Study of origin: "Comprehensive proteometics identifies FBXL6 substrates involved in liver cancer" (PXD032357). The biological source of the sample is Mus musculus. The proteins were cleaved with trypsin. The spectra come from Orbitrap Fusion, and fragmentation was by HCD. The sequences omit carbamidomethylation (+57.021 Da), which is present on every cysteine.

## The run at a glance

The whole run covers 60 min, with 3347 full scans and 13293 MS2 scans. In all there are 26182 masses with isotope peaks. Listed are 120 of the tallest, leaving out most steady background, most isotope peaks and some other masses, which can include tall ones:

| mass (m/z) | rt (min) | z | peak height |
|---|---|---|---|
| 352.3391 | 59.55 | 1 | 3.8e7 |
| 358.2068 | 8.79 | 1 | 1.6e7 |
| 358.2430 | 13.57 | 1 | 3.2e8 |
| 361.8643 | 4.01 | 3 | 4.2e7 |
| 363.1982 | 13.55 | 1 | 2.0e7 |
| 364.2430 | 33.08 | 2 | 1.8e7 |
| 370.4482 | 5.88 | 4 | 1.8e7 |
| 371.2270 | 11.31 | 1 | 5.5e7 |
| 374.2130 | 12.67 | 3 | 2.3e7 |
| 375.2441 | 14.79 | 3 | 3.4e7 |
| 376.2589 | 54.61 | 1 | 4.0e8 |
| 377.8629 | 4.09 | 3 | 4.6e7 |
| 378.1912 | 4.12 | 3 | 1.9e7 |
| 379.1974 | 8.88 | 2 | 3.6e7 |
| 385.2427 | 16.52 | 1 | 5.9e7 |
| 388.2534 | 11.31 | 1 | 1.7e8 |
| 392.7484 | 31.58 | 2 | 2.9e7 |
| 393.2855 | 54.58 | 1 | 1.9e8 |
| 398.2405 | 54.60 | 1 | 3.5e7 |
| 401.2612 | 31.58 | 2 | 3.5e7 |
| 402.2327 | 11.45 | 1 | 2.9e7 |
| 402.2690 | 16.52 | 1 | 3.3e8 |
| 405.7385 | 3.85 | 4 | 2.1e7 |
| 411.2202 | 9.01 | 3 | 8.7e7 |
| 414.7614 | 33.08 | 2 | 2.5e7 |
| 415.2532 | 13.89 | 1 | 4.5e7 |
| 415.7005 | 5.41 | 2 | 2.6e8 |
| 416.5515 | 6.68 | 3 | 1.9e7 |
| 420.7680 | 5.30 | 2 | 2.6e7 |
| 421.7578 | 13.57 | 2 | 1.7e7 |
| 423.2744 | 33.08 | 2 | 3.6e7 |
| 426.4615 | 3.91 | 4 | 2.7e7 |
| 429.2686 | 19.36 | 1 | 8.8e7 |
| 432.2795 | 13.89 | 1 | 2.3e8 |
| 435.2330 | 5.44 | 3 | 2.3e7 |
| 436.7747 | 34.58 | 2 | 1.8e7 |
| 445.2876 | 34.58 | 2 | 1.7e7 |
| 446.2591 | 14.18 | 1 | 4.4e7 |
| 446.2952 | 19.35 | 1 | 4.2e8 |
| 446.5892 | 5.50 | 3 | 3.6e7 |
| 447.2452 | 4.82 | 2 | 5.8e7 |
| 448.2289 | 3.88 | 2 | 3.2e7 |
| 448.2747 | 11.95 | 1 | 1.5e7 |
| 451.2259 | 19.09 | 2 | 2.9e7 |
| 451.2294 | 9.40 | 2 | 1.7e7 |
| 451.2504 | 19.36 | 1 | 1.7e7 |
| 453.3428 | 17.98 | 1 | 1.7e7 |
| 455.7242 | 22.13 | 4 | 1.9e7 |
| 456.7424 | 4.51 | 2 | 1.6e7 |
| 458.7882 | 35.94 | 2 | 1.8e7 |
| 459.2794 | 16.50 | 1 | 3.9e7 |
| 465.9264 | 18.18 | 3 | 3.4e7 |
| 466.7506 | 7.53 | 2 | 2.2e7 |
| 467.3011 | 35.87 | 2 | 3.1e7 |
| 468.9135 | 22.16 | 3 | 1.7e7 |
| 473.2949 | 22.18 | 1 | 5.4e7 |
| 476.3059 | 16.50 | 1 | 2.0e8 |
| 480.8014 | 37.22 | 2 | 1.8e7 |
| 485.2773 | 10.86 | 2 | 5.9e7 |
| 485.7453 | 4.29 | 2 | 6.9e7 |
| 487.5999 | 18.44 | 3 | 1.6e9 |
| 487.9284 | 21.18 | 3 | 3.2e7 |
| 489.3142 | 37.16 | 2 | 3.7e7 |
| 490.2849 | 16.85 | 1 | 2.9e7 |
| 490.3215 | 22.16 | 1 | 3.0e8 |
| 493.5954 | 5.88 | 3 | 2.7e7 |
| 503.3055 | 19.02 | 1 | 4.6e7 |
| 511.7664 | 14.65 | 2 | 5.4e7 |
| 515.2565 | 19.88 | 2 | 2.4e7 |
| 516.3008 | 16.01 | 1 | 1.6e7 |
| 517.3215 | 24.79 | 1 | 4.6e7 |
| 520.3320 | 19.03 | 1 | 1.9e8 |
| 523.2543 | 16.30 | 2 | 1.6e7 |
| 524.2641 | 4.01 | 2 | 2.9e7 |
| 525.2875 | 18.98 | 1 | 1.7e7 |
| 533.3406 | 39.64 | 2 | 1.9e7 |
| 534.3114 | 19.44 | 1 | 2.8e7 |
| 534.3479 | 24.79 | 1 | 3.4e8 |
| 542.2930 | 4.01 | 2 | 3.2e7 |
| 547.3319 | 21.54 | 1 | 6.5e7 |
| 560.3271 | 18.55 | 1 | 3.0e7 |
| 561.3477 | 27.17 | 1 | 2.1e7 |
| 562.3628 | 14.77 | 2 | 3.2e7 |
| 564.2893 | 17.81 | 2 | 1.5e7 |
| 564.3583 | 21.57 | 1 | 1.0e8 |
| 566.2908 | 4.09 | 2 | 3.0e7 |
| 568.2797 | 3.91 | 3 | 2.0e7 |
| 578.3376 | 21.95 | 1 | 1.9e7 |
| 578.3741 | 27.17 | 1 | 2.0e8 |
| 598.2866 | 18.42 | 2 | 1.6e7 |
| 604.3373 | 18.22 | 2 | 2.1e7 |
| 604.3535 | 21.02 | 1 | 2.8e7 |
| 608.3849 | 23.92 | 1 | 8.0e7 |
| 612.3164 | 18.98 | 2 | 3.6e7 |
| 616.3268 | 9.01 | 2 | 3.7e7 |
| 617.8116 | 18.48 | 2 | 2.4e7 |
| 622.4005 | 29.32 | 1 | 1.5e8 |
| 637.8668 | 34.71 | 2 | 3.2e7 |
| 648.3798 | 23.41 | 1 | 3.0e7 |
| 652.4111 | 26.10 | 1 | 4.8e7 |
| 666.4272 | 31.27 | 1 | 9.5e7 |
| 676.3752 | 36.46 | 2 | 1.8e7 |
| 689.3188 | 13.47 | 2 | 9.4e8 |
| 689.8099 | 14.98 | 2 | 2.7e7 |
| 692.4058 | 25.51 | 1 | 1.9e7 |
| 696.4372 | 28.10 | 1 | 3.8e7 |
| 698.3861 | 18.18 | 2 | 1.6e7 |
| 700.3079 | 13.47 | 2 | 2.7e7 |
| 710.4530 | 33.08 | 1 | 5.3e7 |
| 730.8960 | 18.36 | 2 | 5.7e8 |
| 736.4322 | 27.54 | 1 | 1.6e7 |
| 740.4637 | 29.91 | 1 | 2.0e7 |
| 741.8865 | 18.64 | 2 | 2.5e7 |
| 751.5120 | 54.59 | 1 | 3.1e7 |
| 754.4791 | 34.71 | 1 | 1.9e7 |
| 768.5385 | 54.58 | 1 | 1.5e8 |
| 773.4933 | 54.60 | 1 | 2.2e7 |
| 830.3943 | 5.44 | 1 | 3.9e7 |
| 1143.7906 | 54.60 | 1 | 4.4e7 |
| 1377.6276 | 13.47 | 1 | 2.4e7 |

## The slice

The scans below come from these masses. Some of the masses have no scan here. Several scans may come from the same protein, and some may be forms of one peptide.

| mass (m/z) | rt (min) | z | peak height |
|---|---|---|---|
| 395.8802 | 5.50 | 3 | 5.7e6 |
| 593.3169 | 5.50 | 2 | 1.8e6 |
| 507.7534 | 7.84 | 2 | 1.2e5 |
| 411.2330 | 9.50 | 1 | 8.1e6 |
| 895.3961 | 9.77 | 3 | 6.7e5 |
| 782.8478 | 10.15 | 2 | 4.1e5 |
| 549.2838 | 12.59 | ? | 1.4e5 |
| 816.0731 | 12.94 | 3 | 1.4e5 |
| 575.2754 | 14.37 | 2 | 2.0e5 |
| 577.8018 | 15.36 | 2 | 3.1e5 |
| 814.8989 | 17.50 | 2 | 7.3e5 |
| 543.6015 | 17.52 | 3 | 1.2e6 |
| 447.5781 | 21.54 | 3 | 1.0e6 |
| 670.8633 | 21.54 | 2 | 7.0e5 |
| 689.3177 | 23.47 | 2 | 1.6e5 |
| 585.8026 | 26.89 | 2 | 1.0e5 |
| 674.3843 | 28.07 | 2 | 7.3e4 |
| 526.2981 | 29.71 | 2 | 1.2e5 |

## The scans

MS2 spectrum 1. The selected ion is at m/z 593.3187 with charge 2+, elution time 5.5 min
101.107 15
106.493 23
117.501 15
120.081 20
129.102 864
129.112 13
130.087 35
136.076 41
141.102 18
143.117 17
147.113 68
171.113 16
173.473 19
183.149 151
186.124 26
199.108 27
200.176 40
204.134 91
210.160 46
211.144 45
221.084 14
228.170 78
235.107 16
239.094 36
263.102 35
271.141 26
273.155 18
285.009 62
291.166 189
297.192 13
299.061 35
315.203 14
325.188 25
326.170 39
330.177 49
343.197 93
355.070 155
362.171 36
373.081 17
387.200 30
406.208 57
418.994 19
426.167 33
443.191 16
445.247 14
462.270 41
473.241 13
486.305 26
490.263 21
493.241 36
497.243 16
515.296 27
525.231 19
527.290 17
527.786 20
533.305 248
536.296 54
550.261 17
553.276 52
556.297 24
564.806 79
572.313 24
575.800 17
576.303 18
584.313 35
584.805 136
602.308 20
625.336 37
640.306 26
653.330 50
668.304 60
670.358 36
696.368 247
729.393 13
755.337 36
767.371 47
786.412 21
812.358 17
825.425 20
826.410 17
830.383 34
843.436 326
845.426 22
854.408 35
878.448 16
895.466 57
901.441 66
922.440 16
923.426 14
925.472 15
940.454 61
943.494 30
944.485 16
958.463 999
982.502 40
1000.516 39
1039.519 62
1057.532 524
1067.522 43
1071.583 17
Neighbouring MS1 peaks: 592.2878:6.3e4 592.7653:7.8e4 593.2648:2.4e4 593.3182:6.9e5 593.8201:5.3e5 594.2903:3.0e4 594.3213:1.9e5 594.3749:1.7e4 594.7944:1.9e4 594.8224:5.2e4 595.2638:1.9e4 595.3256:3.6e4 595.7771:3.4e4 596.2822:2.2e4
Proposed sequence: KVDFYK[+114.0429]SGK
Assignment confidence: almost certain, 99%
Source protein: 7-alpha-hydroxycholest-4-en-3-one 12-alpha-hydroxylase (Cyp8b1, O88962)
Annotated peaks:
mz,ion
101.107,a1
120.081,immonium F
129.102,y1-H2O
130.087,y1-NH3
136.076,immonium Y
147.113,y1
186.124,y2-H2O
200.176,a2
204.134,y2
210.160,b2-H2O
211.144,b2-NH3
228.170,b2
235.107,internal DF-CO
263.102,internal DF
273.155,y3-H2O
291.166,y3
315.203,a3
325.188,b3-H2O
326.170,b3-NH3
330.177,internal K[+114.0429]S
343.197,b3
362.171,internal VDF
387.200,internal K[+114.0429]SG
406.208,internal YK[+114.0429]
426.167,internal DFY
462.270,a4
473.241,b4-NH3
490.263,b4
493.241,internal YK[+114.0429]S
515.296,y4-H2O
525.231,internal VDFY
533.305,y4
550.261,internal YK[+114.0429]SG
553.276,internal FYK[+114.0429]
584.313,prec-H2O++
584.805,prec-NH3++
625.336,a5
640.306,internal FYK[+114.0429]S
653.330,b5
668.304,internal DFYK[+114.0429]
696.368,y5
825.425,y6-H2O
826.410,y6-NH3
843.436,y6
878.448,b6-NH3
895.466,b6
940.454,y7-H2O
958.463,y7
982.502,b7
1039.519,b8
1057.532,y8

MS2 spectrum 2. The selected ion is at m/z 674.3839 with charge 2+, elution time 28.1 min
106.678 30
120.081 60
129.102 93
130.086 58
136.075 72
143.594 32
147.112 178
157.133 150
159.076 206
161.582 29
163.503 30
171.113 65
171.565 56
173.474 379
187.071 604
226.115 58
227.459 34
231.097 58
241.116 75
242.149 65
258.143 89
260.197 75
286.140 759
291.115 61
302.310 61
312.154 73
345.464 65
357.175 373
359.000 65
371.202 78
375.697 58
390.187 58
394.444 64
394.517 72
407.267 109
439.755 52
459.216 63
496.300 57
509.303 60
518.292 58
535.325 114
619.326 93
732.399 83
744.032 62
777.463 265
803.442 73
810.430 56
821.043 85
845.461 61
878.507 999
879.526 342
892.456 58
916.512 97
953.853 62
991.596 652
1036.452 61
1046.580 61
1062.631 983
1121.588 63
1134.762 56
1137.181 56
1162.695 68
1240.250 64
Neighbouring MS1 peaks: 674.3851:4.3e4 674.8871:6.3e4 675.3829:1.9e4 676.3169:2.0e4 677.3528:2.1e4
Proposed sequence: DAVAITK[+114.0429]QFLK
Assignment confidence: almost certain, 99%
Source protein: Vacuolar protein sorting-associated protein 45 (Vps45, P97390)
Annotated peaks:
mz,ion
120.081,immonium F
129.102,y1-H2O
130.086,y1-NH3
147.112,y1
159.076,a2
171.113,internal AV
187.071,b2
242.149,internal AVA
258.143,a3
260.197,y2
286.140,b3
357.175,b4
371.202,internal K[+114.0429]Q
407.267,y3
439.755,y6++
496.300,y7++
518.292,y4-NH3
535.325,y4
777.463,y5
878.507,y6
991.596,y7
1062.631,y8

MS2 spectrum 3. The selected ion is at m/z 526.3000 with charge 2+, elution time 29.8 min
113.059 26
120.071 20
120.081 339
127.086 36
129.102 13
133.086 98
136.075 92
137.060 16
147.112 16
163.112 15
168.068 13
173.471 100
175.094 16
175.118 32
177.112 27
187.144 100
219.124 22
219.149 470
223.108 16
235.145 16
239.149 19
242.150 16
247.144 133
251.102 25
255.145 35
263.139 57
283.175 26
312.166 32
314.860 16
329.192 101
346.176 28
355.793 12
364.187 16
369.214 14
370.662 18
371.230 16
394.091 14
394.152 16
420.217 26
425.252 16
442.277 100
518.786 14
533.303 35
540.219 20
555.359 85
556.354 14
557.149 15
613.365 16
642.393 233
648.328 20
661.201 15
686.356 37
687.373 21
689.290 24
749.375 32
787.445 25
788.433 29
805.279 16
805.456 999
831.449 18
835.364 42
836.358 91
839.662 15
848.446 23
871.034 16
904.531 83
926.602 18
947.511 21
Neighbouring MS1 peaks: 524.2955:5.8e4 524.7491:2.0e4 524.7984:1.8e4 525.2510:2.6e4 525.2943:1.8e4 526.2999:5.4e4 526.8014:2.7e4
Proposed sequence: FVYSLLGPR
Assignment confidence: almost certain, 99%
Source protein: 7-alpha-hydroxycholest-4-en-3-one 12-alpha-hydroxylase (Cyp8b1, O88962)
Annotated peaks:
mz,ion
120.081,immonium F
136.075,immonium Y
175.118,y1
219.149,a2
223.108,internal YS-CO
235.145,internal VY-CO
247.144,b2
251.102,internal YS
255.145,y2-NH3
263.139,internal VY
312.166,y3-NH3
329.192,y3
346.176,internal YSL-H2O
364.187,internal YSL
371.230,internal SLLG
425.252,y4-NH3
442.277,y4
555.359,y5
642.393,y6
787.445,y7-H2O
788.433,y7-NH3
805.456,y7
904.531,y8

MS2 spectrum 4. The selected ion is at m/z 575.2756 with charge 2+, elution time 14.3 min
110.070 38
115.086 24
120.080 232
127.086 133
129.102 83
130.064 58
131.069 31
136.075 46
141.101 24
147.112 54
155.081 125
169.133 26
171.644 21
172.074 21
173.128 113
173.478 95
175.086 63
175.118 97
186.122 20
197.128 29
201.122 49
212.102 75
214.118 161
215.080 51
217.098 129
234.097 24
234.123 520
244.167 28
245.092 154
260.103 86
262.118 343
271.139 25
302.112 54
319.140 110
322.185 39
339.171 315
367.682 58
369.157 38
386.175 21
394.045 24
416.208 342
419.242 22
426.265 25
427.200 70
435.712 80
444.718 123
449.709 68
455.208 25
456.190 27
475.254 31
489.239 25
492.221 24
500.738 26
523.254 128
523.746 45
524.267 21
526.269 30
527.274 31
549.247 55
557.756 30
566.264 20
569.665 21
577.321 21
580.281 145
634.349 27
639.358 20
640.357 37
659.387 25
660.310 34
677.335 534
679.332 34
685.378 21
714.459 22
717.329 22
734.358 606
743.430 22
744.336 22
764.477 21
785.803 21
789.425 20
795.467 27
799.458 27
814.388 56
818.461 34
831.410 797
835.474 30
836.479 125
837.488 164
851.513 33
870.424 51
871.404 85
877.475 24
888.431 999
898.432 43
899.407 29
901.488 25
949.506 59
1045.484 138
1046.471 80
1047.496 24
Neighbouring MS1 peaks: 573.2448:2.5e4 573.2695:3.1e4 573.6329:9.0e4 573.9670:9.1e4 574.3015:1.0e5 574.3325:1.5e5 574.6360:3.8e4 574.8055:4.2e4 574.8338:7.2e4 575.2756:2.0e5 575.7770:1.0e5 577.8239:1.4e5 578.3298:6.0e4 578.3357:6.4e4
Proposed sequence: NFGPGPGSNFR
Assignment confidence: almost certain, 99%
Source protein: Heterogeneous nuclear ribonucleoproteins A2/B1 (Hnrnpa2b1, O88569)
Annotated peaks:
mz,ion
120.080,immonium F
127.086,internal GP-CO
155.081,internal GP
175.118,y1
212.102,internal GPG
234.123,a2
245.092,b2-NH3
262.118,b2
302.112,b3-NH3
319.140,b3
322.185,y2
339.171,y6++
367.682,y7++
416.208,y8++
435.712,y9-H2O++
444.718,y9++
455.208,b5-H2O
456.190,b5-NH3
566.264,prec-H2O++
580.281,y5
660.310,y6-NH3
677.335,y6
717.329,y7-NH3
734.358,y7
814.388,y8-NH3
831.410,y8
870.424,y9-H2O
871.404,y9-NH3
888.431,y9

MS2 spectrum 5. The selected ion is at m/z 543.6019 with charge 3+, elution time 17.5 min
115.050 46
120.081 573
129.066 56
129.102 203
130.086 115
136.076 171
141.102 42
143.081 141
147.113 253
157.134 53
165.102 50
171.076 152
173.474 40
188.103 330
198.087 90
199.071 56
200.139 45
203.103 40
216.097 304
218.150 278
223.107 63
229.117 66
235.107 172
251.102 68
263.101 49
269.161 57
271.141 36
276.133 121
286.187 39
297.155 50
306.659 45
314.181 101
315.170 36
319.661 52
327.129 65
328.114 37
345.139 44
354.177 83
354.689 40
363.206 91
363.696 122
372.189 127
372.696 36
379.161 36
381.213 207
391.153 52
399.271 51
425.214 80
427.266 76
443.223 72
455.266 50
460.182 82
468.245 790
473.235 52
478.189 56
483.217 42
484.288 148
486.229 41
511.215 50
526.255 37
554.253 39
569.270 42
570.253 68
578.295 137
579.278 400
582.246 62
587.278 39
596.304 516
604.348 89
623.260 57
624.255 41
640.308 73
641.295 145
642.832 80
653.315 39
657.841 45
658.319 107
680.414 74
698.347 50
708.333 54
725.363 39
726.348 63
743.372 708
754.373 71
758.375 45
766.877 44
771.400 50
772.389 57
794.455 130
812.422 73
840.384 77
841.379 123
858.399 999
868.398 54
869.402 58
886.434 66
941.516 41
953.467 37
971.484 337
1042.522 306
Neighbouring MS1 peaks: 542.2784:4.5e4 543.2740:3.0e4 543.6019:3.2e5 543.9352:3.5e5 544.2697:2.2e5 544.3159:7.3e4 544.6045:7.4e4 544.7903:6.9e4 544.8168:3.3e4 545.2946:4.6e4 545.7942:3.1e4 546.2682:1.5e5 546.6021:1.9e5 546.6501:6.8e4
Proposed sequence: NTEK[+114.0429]ALDFQSYAK
Assignment confidence: almost certain, 99%
Source protein: 7-alpha-hydroxycholest-4-en-3-one 12-alpha-hydroxylase (Cyp8b1, O88962)
Annotated peaks:
mz,ion
120.081,immonium F
129.102,y1-H2O
130.086,y1-NH3
136.076,immonium Y
147.113,y1
188.103,a2
198.087,b2-H2O
199.071,b2-NH3
200.139,y2-H2O
216.097,b2
218.150,y2
223.107,internal SY-CO
229.117,internal LD
235.107,internal YA
251.102,internal SY
263.101,internal DF
276.133,internal FQ
286.187,internal K[+114.0429]A-CO
314.181,internal K[+114.0429]A
327.129,b3-H2O
328.114,b3-NH3
345.139,b3
363.206,y3-H2O
372.189,y6++
379.161,internal QSY
381.213,y3
425.214,internal EK[+114.0429]A-H2O
427.266,internal K[+114.0429]AL
443.223,internal EK[+114.0429]A
468.245,y4
473.235,internal TEK[+114.0429]
569.270,b4-H2O
570.253,b4-NH3
578.295,y5-H2O
579.278,y5-NH3
587.278,b4
596.304,y5
640.308,b5-H2O
641.295,b5-NH3
642.832,y10++
658.319,b5
698.347,y11-H2O++
725.363,y6-H2O
726.348,y6-NH3
743.372,y6
754.373,b6-NH3
771.400,b6
840.384,y7-H2O
841.379,y7-NH3
858.399,y7
869.402,b7-NH3
886.434,b7
953.467,y8-H2O
971.484,y8
1042.522,y9

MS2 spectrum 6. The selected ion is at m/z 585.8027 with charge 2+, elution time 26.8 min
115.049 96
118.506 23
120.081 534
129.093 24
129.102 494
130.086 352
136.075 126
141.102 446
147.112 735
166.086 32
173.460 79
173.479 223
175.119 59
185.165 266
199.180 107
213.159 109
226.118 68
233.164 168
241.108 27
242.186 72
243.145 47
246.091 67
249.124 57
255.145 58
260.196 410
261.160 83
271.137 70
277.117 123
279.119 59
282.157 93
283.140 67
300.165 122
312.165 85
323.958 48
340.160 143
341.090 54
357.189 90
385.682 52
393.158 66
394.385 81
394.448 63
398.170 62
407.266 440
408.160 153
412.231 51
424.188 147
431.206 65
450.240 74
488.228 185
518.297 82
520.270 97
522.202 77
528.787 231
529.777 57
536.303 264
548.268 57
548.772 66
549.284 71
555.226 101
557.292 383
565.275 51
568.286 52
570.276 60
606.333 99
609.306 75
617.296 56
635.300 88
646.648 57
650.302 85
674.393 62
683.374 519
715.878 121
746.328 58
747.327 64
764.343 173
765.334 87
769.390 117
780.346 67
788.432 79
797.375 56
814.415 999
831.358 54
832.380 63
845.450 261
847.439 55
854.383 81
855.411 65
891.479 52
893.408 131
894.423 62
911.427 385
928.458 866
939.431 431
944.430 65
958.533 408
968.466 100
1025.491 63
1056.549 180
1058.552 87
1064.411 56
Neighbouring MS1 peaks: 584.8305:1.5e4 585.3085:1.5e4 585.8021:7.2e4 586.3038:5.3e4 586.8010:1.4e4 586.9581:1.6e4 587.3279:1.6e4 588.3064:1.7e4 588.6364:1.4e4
Proposed sequence: K[+114.0429]NMFEFLK
Assignment confidence: almost certain, 99%
Source protein: 7-alpha-hydroxycholest-4-en-3-one 12-alpha-hydroxylase (Cyp8b1, O88962)
Annotated peaks:
mz,ion
120.081,immonium F
129.102,y1-H2O
130.086,y1-NH3
147.112,y1
233.164,internal FL-CO
242.186,y2-H2O
246.091,internal NM
249.124,internal FE-CO
260.196,y2
261.160,internal FL
277.117,internal FE
340.160,b2-NH3
357.189,b2
393.158,internal NMF
407.266,y3
408.160,internal MFE
424.188,internal FEF
488.228,b3
518.297,y4-H2O
522.202,internal NMFE
536.303,y4
555.226,internal MFEF
635.300,b4
683.374,y5
746.328,b5-H2O
764.343,b5
814.415,y6
911.427,y7-NH3
928.458,y7

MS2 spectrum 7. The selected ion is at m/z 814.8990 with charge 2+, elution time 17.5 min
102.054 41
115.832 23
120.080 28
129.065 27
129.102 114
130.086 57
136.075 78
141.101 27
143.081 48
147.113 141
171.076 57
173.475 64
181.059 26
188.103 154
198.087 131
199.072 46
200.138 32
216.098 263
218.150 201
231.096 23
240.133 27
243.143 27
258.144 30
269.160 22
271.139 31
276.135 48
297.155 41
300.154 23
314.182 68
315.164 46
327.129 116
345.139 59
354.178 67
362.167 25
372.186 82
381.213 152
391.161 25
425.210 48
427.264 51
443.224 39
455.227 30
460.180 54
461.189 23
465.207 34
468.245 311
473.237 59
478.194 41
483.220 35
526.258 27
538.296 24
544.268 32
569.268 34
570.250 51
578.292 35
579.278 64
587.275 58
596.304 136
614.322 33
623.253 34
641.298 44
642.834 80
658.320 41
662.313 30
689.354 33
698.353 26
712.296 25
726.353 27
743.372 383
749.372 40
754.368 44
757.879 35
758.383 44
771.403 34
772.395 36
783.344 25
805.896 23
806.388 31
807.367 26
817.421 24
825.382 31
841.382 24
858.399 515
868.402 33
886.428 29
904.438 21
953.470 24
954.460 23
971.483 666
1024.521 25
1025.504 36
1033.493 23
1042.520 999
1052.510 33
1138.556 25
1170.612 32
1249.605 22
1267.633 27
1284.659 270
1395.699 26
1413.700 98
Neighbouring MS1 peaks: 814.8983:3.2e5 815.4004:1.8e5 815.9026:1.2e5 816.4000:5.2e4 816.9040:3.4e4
The same neutral mass as scan 5, at another charge and at about the same time. Recurring here: that scan's y4, y5, y6, y6++, y7, y8, y9 and y10++.
Proposed sequence: NTEK[+114.0429]ALDFQSYAK
Assignment confidence: almost certain, 99%
Source protein: 7-alpha-hydroxycholest-4-en-3-one 12-alpha-hydroxylase (Cyp8b1, O88962)
Annotated peaks:
mz,ion
102.054,immonium E
120.080,immonium F
129.102,y1-H2O
130.086,y1-NH3
136.075,immonium Y
147.113,y1
188.103,a2
198.087,b2-H2O
199.072,b2-NH3
200.138,y2-H2O
216.098,b2
218.150,y2
231.096,internal TE
276.135,internal FQ
300.154,internal ALD
314.182,internal K[+114.0429]A
327.129,b3-H2O
345.139,b3
372.186,y6++
381.213,y3
391.161,internal DFQ
427.264,internal K[+114.0429]AL
443.224,internal EK[+114.0429]A
455.227,internal TEK[+114.0429]-H2O
468.245,y4
473.237,internal TEK[+114.0429]
478.194,internal DFQS
544.268,internal TEK[+114.0429]A
569.268,b4-H2O
570.250,b4-NH3
578.292,y5-H2O
579.278,y5-NH3
587.275,b4
596.304,y5
642.834,y10++
658.320,b5
698.353,y11-H2O++
743.372,y6
754.368,b6-NH3
757.879,y12++
758.383,y12++ iso1
771.403,b6
805.896,prec-H2O++
806.388,prec-NH3++
858.399,y7
886.428,b7
953.470,y8-H2O
954.460,y8-NH3
971.483,y8
1033.493,b8
1042.520,y9
1267.633,y10-NH3
1284.659,y10
1395.699,y11-H2O
1413.700,y11

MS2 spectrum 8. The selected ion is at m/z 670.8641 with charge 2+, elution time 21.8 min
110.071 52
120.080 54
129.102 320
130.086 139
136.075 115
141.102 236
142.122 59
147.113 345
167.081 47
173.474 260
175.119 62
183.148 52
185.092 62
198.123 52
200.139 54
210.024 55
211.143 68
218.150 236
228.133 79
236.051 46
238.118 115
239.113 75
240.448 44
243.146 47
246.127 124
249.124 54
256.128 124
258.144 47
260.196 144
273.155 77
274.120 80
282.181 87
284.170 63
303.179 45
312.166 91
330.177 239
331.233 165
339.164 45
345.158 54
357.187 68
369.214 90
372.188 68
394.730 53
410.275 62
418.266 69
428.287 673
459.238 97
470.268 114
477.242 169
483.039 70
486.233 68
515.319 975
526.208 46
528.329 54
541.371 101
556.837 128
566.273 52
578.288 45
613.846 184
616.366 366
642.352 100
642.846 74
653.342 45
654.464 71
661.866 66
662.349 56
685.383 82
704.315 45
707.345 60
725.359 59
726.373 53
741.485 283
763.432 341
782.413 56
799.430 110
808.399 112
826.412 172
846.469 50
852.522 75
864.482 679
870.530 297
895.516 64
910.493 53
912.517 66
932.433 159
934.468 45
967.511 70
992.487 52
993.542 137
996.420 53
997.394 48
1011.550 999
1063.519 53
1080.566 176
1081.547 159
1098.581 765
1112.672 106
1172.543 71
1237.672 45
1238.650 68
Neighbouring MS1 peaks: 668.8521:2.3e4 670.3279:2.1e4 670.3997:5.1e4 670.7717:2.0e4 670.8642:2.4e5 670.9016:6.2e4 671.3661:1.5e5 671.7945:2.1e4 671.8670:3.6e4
Proposed sequence: K[+114.0429]SFTFTPSALK
Assignment confidence: almost certain, 99%
Source protein: 7-alpha-hydroxycholest-4-en-3-one 12-alpha-hydroxylase (Cyp8b1, O88962)
Annotated peaks:
mz,ion
120.080,immonium F
129.102,y1-H2O
130.086,y1-NH3
147.113,y1
167.081,internal PS-H2O
185.092,internal PS
238.118,internal PSA-H2O
249.124,internal FT
256.128,internal PSA
260.196,y2
312.166,b2-H2O
330.177,b2
331.233,y3
369.214,internal PSAL
418.266,y4
459.238,b3-H2O
477.242,b3
515.319,y5
578.288,b4
616.366,y6
662.349,prec-NH3++
707.345,b5-H2O
725.359,b5
763.432,y7
808.399,b6-H2O
826.412,b6
846.469,y8-H2O
864.482,y8
992.487,b8-H2O
993.542,y9-H2O
1011.550,y9
1063.519,b9-H2O
1080.566,y10-H2O
1098.581,y10

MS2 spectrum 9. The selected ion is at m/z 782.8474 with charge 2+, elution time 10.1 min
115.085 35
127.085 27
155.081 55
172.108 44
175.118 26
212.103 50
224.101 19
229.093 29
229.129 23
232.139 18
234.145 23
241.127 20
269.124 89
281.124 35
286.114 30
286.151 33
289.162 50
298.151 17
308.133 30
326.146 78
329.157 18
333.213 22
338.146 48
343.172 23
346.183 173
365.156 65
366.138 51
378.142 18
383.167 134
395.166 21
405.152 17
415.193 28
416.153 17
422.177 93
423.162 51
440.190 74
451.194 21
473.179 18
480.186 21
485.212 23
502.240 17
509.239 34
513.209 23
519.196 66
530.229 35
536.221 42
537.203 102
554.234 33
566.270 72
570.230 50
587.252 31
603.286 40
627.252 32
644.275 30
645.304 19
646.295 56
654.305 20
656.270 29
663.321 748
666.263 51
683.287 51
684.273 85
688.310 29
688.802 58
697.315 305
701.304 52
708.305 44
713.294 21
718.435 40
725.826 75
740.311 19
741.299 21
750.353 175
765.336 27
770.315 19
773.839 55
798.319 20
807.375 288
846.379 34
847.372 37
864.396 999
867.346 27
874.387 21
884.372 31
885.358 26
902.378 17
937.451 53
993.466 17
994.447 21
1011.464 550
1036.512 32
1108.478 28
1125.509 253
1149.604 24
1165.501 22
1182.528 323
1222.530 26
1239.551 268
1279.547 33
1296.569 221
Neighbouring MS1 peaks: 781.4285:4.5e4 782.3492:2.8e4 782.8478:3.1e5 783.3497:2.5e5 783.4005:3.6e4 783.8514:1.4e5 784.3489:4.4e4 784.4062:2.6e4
Proposed sequence: GGGPGGGNFGGSPGYGGGR
Assignment confidence: almost certain, 99%
Source protein: Heterogeneous nuclear ribonucleoproteins A2/B1 (Hnrnpa2b1, O88569)
Annotated peaks:
mz,ion
127.085,internal GP-CO
155.081,internal GP
175.118,y1
212.103,internal GGP
229.093,internal GGN
232.139,y2
241.127,a4
269.124,b4
286.114,internal GGGN
289.162,y3
298.151,a5
308.133,b5-H2O
326.146,b5
329.157,y4-NH3
346.183,y4
365.156,b6-H2O
383.167,b6
422.177,b7-H2O
440.190,b7
536.221,b8-H2O
537.203,b8-NH3
554.234,b8
566.270,y6
646.295,y7-NH3
663.321,y7
683.287,b9-H2O
684.273,b9-NH3
688.310,y16-H2O++
688.802,y16-NH3++
697.315,y16++
701.304,b9
725.826,y17++
740.311,b10-H2O
741.299,b10-NH3
750.353,y8
773.839,prec-H2O++
798.319,b11-NH3
807.375,y9
846.379,y10-H2O
847.372,y10-NH3
864.396,y10
884.372,b12-H2O
902.378,b12
994.447,y11-NH3
1011.464,y11
1108.478,y12-NH3
1125.509,y12
1165.501,y13-NH3
1182.528,y13
1222.530,y14-NH3
1239.551,y14
1279.547,y15-NH3
1296.569,y15

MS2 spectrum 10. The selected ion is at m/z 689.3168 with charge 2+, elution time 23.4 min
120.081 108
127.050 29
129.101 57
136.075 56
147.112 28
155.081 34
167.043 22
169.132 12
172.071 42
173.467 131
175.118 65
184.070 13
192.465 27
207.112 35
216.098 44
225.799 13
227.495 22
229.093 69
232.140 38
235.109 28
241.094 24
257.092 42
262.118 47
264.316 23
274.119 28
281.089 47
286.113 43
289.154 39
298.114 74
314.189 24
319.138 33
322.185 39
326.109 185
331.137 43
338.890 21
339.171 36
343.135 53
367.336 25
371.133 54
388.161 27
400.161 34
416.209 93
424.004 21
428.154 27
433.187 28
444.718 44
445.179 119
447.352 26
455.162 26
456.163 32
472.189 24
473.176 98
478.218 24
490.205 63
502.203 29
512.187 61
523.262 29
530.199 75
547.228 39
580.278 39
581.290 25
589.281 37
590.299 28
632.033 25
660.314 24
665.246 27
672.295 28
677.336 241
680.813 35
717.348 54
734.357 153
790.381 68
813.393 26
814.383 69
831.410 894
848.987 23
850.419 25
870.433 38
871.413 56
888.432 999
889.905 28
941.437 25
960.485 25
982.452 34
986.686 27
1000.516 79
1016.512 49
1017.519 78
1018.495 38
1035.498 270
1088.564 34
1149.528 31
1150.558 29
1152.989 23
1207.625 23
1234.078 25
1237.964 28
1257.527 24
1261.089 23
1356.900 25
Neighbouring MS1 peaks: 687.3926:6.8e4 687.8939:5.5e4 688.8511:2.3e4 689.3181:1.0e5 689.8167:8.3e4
Against scan 4, this peptide measures about 228.08 Da heavier. The peaks in common include that scan's y2, y5, y6, y7, y8, y8++, y9 and y9++. Shifted by that mass: scan 4's b2 to 490.205 (b6 here), b3 to 547.228 (b7 here).
Proposed sequence: GGGGNFGPGPGSNFR
Assignment confidence: almost certain, 99%
Source protein: Heterogeneous nuclear ribonucleoproteins A2/B1 (Hnrnpa2b1, O88569)
Annotated peaks:
mz,ion
120.081,immonium F
155.081,internal GP
172.071,b3
175.118,y1
229.093,b4
262.118,internal NF
286.113,internal GGGN
319.138,internal GNF
322.185,y2
326.109,b5-NH3
343.135,b5
416.209,y8++
444.718,y9++
472.189,b6-H2O
473.176,b6-NH3
490.205,b6
523.262,y4
530.199,b7-NH3
547.228,b7
580.278,y5
660.314,y6-NH3
677.336,y6
734.357,y7
813.393,y8-H2O
814.383,y8-NH3
831.410,y8
871.413,y9-NH3
888.432,y9
1035.498,y10
1149.528,y11

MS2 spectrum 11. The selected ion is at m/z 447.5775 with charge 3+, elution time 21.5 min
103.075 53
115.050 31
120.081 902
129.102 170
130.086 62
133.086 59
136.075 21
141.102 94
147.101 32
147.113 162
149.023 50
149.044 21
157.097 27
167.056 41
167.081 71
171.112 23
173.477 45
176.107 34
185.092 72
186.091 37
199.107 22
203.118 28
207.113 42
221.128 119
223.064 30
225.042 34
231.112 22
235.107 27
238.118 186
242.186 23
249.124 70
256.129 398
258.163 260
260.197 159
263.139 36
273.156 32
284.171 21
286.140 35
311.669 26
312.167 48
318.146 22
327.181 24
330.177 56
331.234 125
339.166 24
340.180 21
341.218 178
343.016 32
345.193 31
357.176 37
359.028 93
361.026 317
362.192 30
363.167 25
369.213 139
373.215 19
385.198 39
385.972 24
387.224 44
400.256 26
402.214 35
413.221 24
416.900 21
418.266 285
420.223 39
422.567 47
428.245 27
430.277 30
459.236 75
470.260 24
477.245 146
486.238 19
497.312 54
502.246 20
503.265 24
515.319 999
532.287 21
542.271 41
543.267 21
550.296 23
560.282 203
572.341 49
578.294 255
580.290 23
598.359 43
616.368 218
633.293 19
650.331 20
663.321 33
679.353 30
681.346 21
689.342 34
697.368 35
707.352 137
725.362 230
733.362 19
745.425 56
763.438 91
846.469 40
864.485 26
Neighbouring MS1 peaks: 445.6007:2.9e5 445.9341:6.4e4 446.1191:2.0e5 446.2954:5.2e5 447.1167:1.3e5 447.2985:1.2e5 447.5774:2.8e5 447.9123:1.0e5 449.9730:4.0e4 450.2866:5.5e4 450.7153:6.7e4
The same neutral mass as scan 8, in a different charge state and at about the same time. Recurring here: scan 8's y1, y2, y3, y4, y5, y6, y7 and y8.
Proposed sequence: K[+114.0429]SFTFTPSALK
Assignment confidence: almost certain, 99%
Source protein: 7-alpha-hydroxycholest-4-en-3-one 12-alpha-hydroxylase (Cyp8b1, O88962)
Annotated peaks:
mz,ion
120.081,immonium F
129.102,y1-H2O
130.086,y1-NH3
147.113,y1
157.097,internal PS-CO
167.081,internal PS-H2O
171.112,internal TP-CO
185.092,internal PS
199.107,internal TP
207.113,internal SF-CO
221.128,internal FT-CO
231.112,internal FT-H2O
235.107,internal SF
238.118,internal PSA-H2O
242.186,y2-H2O
249.124,internal FT
256.129,internal PSA
258.163,y5++
260.197,y2
286.140,internal TPS
312.167,b2-H2O
330.177,b2
331.234,y3
357.176,internal TPSA
369.213,internal PSAL
373.215,y7-H2O++
400.256,y4-H2O
418.266,y4
459.236,b3-H2O
477.245,b3
497.312,y5-H2O
515.319,y5
550.296,a4
560.282,b4-H2O
578.294,b4
598.359,y6-H2O
616.368,y6
697.368,a5
707.352,b5-H2O
725.362,b5
745.425,y7-H2O
763.438,y7
846.469,y8-H2O
864.485,y8

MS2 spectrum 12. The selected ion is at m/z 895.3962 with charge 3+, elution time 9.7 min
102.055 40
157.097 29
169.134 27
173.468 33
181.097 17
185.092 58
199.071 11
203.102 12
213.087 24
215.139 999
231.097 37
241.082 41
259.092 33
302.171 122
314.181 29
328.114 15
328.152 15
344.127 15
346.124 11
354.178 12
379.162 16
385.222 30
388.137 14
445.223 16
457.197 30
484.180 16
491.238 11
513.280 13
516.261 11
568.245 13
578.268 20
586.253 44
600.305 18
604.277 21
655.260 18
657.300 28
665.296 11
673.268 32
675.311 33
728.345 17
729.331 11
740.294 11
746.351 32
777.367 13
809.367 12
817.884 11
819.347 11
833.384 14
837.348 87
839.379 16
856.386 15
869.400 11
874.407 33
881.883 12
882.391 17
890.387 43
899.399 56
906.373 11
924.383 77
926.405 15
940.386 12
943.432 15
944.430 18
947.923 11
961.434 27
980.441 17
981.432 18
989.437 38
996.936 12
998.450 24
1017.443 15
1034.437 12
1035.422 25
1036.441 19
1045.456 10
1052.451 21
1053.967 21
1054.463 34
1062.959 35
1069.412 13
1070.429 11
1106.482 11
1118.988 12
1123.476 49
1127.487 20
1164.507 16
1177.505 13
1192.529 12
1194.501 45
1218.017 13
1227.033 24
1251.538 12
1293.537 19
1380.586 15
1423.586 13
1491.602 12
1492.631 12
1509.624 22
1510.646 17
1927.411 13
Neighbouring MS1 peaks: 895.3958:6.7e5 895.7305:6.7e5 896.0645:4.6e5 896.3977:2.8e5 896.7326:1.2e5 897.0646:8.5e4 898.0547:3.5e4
Proposed sequence: ETMK[+114.0429]AAQSPQQHSSGDPTEEESPV
Assignment confidence: almost certain, 99%
Source protein: Monocarboxylate transporter 1 (Slc16a1, P53986)
Annotated peaks:
mz,ion
102.055,a1
157.097,internal SP-CO
185.092,internal SP
203.102,a2
213.087,b2-H2O
215.139,y2
231.097,b2
241.082,internal EE-H2O
259.092,internal EE
302.171,y3
314.181,internal K[+114.0429]A
328.114,internal EES-H2O
328.152,internal PTE
344.127,b3-H2O
346.124,internal EES
354.178,internal PQQ
388.137,internal EEE
445.223,internal MK[+114.0429]A
491.238,internal PQQH
513.280,internal K[+114.0429]AAQ
516.261,internal MK[+114.0429]AA
578.268,internal PQQHS
604.277,b4
657.300,b5-H2O
665.296,internal PQQHSS
673.268,internal PTEEES
675.311,b5
728.345,b6-H2O
729.331,b6-NH3
746.351,b6
856.386,b7-H2O
869.400,y8-H2O
874.407,b7
890.387,b16-H2O++
899.399,b16++
943.432,b8-H2O
944.430,b8-H2O iso1
947.923,b17++
961.434,b8
989.437,b18-H2O++
996.936,y19-NH3++
998.450,b18++
1053.967,b19-H2O++
1054.463,b19-NH3++
1062.959,b19++
1118.988,b20-NH3++
1127.487,b20++

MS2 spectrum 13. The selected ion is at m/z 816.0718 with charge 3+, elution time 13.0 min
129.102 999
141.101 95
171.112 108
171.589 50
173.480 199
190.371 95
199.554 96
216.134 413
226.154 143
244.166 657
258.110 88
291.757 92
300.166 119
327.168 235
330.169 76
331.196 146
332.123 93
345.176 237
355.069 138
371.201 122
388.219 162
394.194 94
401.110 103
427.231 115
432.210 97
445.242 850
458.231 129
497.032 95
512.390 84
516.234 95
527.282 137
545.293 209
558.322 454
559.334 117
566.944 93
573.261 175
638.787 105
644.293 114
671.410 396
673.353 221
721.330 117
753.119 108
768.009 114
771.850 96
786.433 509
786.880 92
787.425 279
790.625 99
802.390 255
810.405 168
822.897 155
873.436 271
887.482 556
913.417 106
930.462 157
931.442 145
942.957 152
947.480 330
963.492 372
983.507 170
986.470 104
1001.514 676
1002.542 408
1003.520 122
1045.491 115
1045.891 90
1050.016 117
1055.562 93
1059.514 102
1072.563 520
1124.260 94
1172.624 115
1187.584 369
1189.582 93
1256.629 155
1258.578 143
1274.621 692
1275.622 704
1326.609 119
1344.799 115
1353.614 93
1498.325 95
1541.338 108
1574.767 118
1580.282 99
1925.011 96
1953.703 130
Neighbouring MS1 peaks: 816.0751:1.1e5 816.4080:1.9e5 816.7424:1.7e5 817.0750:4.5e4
Proposed sequence: SKESLQEAGK[+114.0429]SDANTDLIGGSPK
Assignment confidence: almost certain, 99%
Source protein: Monocarboxylate transporter 1 (Slc16a1, P53986)
Annotated peaks:
mz,ion
129.102,y1-H2O
171.112,internal IG
216.134,b2
226.154,y2-H2O
244.166,y2
258.110,internal QE
300.166,internal GK[+114.0429]
327.168,b3-H2O
331.196,y3
345.176,b3
371.201,internal AGK[+114.0429]
388.219,y4
427.231,y5-H2O
432.210,b4
445.242,y5
527.282,b5-H2O
545.293,b5
558.322,y6
671.410,y7
673.353,b6
771.850,b14-NH3++
786.433,y8
802.390,b7
810.405,prec-NH3+++
822.897,y16++
873.436,b8
887.482,y9
913.417,b9-NH3
930.462,b9
942.957,y18-NH3++
983.507,y10-H2O
1001.514,y10
1050.016,b20-NH3++
1072.563,y11
1187.584,y12
1256.629,y13-H2O
1274.621,y13
1275.622,y13 iso1

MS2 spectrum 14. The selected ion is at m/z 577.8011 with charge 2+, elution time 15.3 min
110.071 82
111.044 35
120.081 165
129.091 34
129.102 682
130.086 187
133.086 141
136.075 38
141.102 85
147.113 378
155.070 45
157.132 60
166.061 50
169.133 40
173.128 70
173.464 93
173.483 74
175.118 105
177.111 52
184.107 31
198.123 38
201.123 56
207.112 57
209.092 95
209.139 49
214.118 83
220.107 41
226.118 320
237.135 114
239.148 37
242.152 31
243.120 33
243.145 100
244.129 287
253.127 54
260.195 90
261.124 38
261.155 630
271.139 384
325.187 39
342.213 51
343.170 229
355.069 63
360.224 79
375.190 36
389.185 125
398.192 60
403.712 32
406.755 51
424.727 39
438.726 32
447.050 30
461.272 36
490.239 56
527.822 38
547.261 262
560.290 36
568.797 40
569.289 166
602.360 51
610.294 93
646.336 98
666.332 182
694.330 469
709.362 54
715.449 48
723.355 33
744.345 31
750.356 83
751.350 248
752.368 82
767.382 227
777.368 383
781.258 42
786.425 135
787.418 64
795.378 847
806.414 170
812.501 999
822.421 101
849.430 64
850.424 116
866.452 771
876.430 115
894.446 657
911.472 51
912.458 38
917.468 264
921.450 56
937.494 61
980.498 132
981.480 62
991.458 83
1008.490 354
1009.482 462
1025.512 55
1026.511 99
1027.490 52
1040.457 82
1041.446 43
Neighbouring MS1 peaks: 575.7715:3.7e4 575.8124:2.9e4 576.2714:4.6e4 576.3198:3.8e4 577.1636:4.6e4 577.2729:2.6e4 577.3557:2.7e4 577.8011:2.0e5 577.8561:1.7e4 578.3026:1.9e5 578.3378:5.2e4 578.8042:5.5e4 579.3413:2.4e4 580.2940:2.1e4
Proposed sequence: RADFGFTVNK
Assignment confidence: almost certain, 99%
Source protein: Sarcosine dehydrogenase, mitochondrial (Sardh, Q99LB7)
Annotated peaks:
mz,ion
120.081,immonium F
129.102,y1-H2O
130.086,y1-NH3
147.113,y1
173.128,internal TV-CO
201.123,internal TV
214.118,internal VN
243.145,y2-H2O
244.129,y2-NH3
261.155,y2
342.213,y3-H2O
343.170,b3
360.224,y3
389.185,b7-H2O++
398.192,b7++
438.726,b8-H2O++
461.272,y4
490.239,b4
547.261,b5
568.797,prec-H2O++
569.289,prec-NH3++
666.332,a6
694.330,b6
767.382,a7
777.368,b7-H2O
795.378,b7
866.452,a8
876.430,b8-H2O
894.446,b8
980.498,a9
991.458,b9-NH3
1008.490,b9

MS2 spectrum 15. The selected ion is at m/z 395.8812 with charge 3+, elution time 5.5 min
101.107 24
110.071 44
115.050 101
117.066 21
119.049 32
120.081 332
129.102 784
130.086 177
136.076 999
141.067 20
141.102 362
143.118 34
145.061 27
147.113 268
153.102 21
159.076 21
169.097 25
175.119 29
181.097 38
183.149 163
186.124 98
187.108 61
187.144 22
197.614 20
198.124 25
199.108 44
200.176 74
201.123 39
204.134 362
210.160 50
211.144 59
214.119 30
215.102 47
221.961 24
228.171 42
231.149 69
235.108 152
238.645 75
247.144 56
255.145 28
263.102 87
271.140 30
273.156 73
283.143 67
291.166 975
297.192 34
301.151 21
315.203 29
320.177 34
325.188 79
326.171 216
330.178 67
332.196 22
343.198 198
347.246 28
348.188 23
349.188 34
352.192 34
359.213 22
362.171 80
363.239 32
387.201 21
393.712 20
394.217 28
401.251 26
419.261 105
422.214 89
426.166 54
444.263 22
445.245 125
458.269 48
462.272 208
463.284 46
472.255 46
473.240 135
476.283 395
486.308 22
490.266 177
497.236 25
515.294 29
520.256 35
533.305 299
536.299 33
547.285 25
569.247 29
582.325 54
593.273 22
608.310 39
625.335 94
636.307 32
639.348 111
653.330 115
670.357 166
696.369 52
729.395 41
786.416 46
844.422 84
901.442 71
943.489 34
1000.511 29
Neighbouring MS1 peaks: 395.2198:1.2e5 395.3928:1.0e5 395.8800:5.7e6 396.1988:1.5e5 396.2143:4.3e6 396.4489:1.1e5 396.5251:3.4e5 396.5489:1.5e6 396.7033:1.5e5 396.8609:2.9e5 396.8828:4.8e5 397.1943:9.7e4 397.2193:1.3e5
The same neutral mass as scan 1, at another charge and at about the same time. Shared peaks include that scan's b3, b4, b5, y1, y2, y3, y4 and y5.
Proposed sequence: KVDFYK[+114.0429]SGK
Assignment confidence: almost certain, 99%
Source protein: 7-alpha-hydroxycholest-4-en-3-one 12-alpha-hydroxylase (Cyp8b1, O88962)
Annotated peaks:
mz,ion
101.107,a1
117.066,internal SG-CO
120.081,immonium F
129.102,y1-H2O
130.086,y1-NH3
136.076,immonium Y
145.061,internal SG
147.113,y1
186.124,y2-H2O
187.108,y2-NH3
200.176,a2
204.134,y2
210.160,b2-H2O
211.144,b2-NH3
215.102,internal VD
228.171,b2
235.108,internal DF-CO
263.102,internal DF
273.156,y3-H2O
291.166,y3
315.203,a3
325.188,b3-H2O
326.171,b3-NH3
330.178,internal K[+114.0429]S
343.198,b3
362.171,internal VDF
387.201,internal K[+114.0429]SG
426.166,internal DFY
462.272,a4
472.255,b4-H2O
473.240,b4-NH3
490.266,b4
515.294,y4-H2O
533.305,y4
625.335,a5
636.307,b5-NH3
653.330,b5
696.369,y5

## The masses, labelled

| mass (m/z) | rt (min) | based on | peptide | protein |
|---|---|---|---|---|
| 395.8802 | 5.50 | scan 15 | KVDFYK[+114.0429]SGK | Cyp8b1 |
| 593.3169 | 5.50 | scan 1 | KVDFYK[+114.0429]SGK | Cyp8b1 |
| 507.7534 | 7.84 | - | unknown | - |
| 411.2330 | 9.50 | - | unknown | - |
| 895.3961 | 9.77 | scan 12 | ETMK[+114.0429]AAQSPQQHSSGDPTEEESPV | Slc16a1 |
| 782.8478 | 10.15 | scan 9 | GGGPGGGNFGGSPGYGGGR | Hnrnpa2b1 |
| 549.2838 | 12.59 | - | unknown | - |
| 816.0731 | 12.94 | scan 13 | SKESLQEAGK[+114.0429]SDANTDLIGGSPK | Slc16a1 |
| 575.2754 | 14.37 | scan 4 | NFGPGPGSNFR | Hnrnpa2b1 |
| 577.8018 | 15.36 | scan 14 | RADFGFTVNK | Sardh |
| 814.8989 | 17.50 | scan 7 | NTEK[+114.0429]ALDFQSYAK | Cyp8b1 |
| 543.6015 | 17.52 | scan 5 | NTEK[+114.0429]ALDFQSYAK | Cyp8b1 |
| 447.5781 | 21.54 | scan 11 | K[+114.0429]SFTFTPSALK | Cyp8b1 |
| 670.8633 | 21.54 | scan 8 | K[+114.0429]SFTFTPSALK | Cyp8b1 |
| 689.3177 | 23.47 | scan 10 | GGGGNFGPGPGSNFR | Hnrnpa2b1 |
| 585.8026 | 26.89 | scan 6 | K[+114.0429]NMFEFLK | Cyp8b1 |
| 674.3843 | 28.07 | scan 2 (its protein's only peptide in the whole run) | DAVAITK[+114.0429]QFLK | Vps45 (rests on one peptide) |
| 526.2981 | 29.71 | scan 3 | FVYSLLGPR | Cyp8b1 |

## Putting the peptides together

- Scans 1, 3, 5, 6, 7, 8, 11 and 15: 5 peptides of 7-alpha-hydroxycholest-4-en-3-one 12-alpha-hydroxylase (Cyp8b1, O88962). These scans cover residues 50-57, 91-103, 215-223, 324-334 and 415-423 of its 500 residues.
- Scans 4, 9 and 10: 3 peptides of Heterogeneous nuclear ribonucleoproteins A2/B1 (Hnrnpa2b1, O88569). These scans cover residues 214-228 and 248-266 of its 353 residues.
- Scans 12 and 13: 2 peptides of Monocarboxylate transporter 1 (Slc16a1, P53986). These scans cover residues 210-232 and 470-493 of its 493 residues.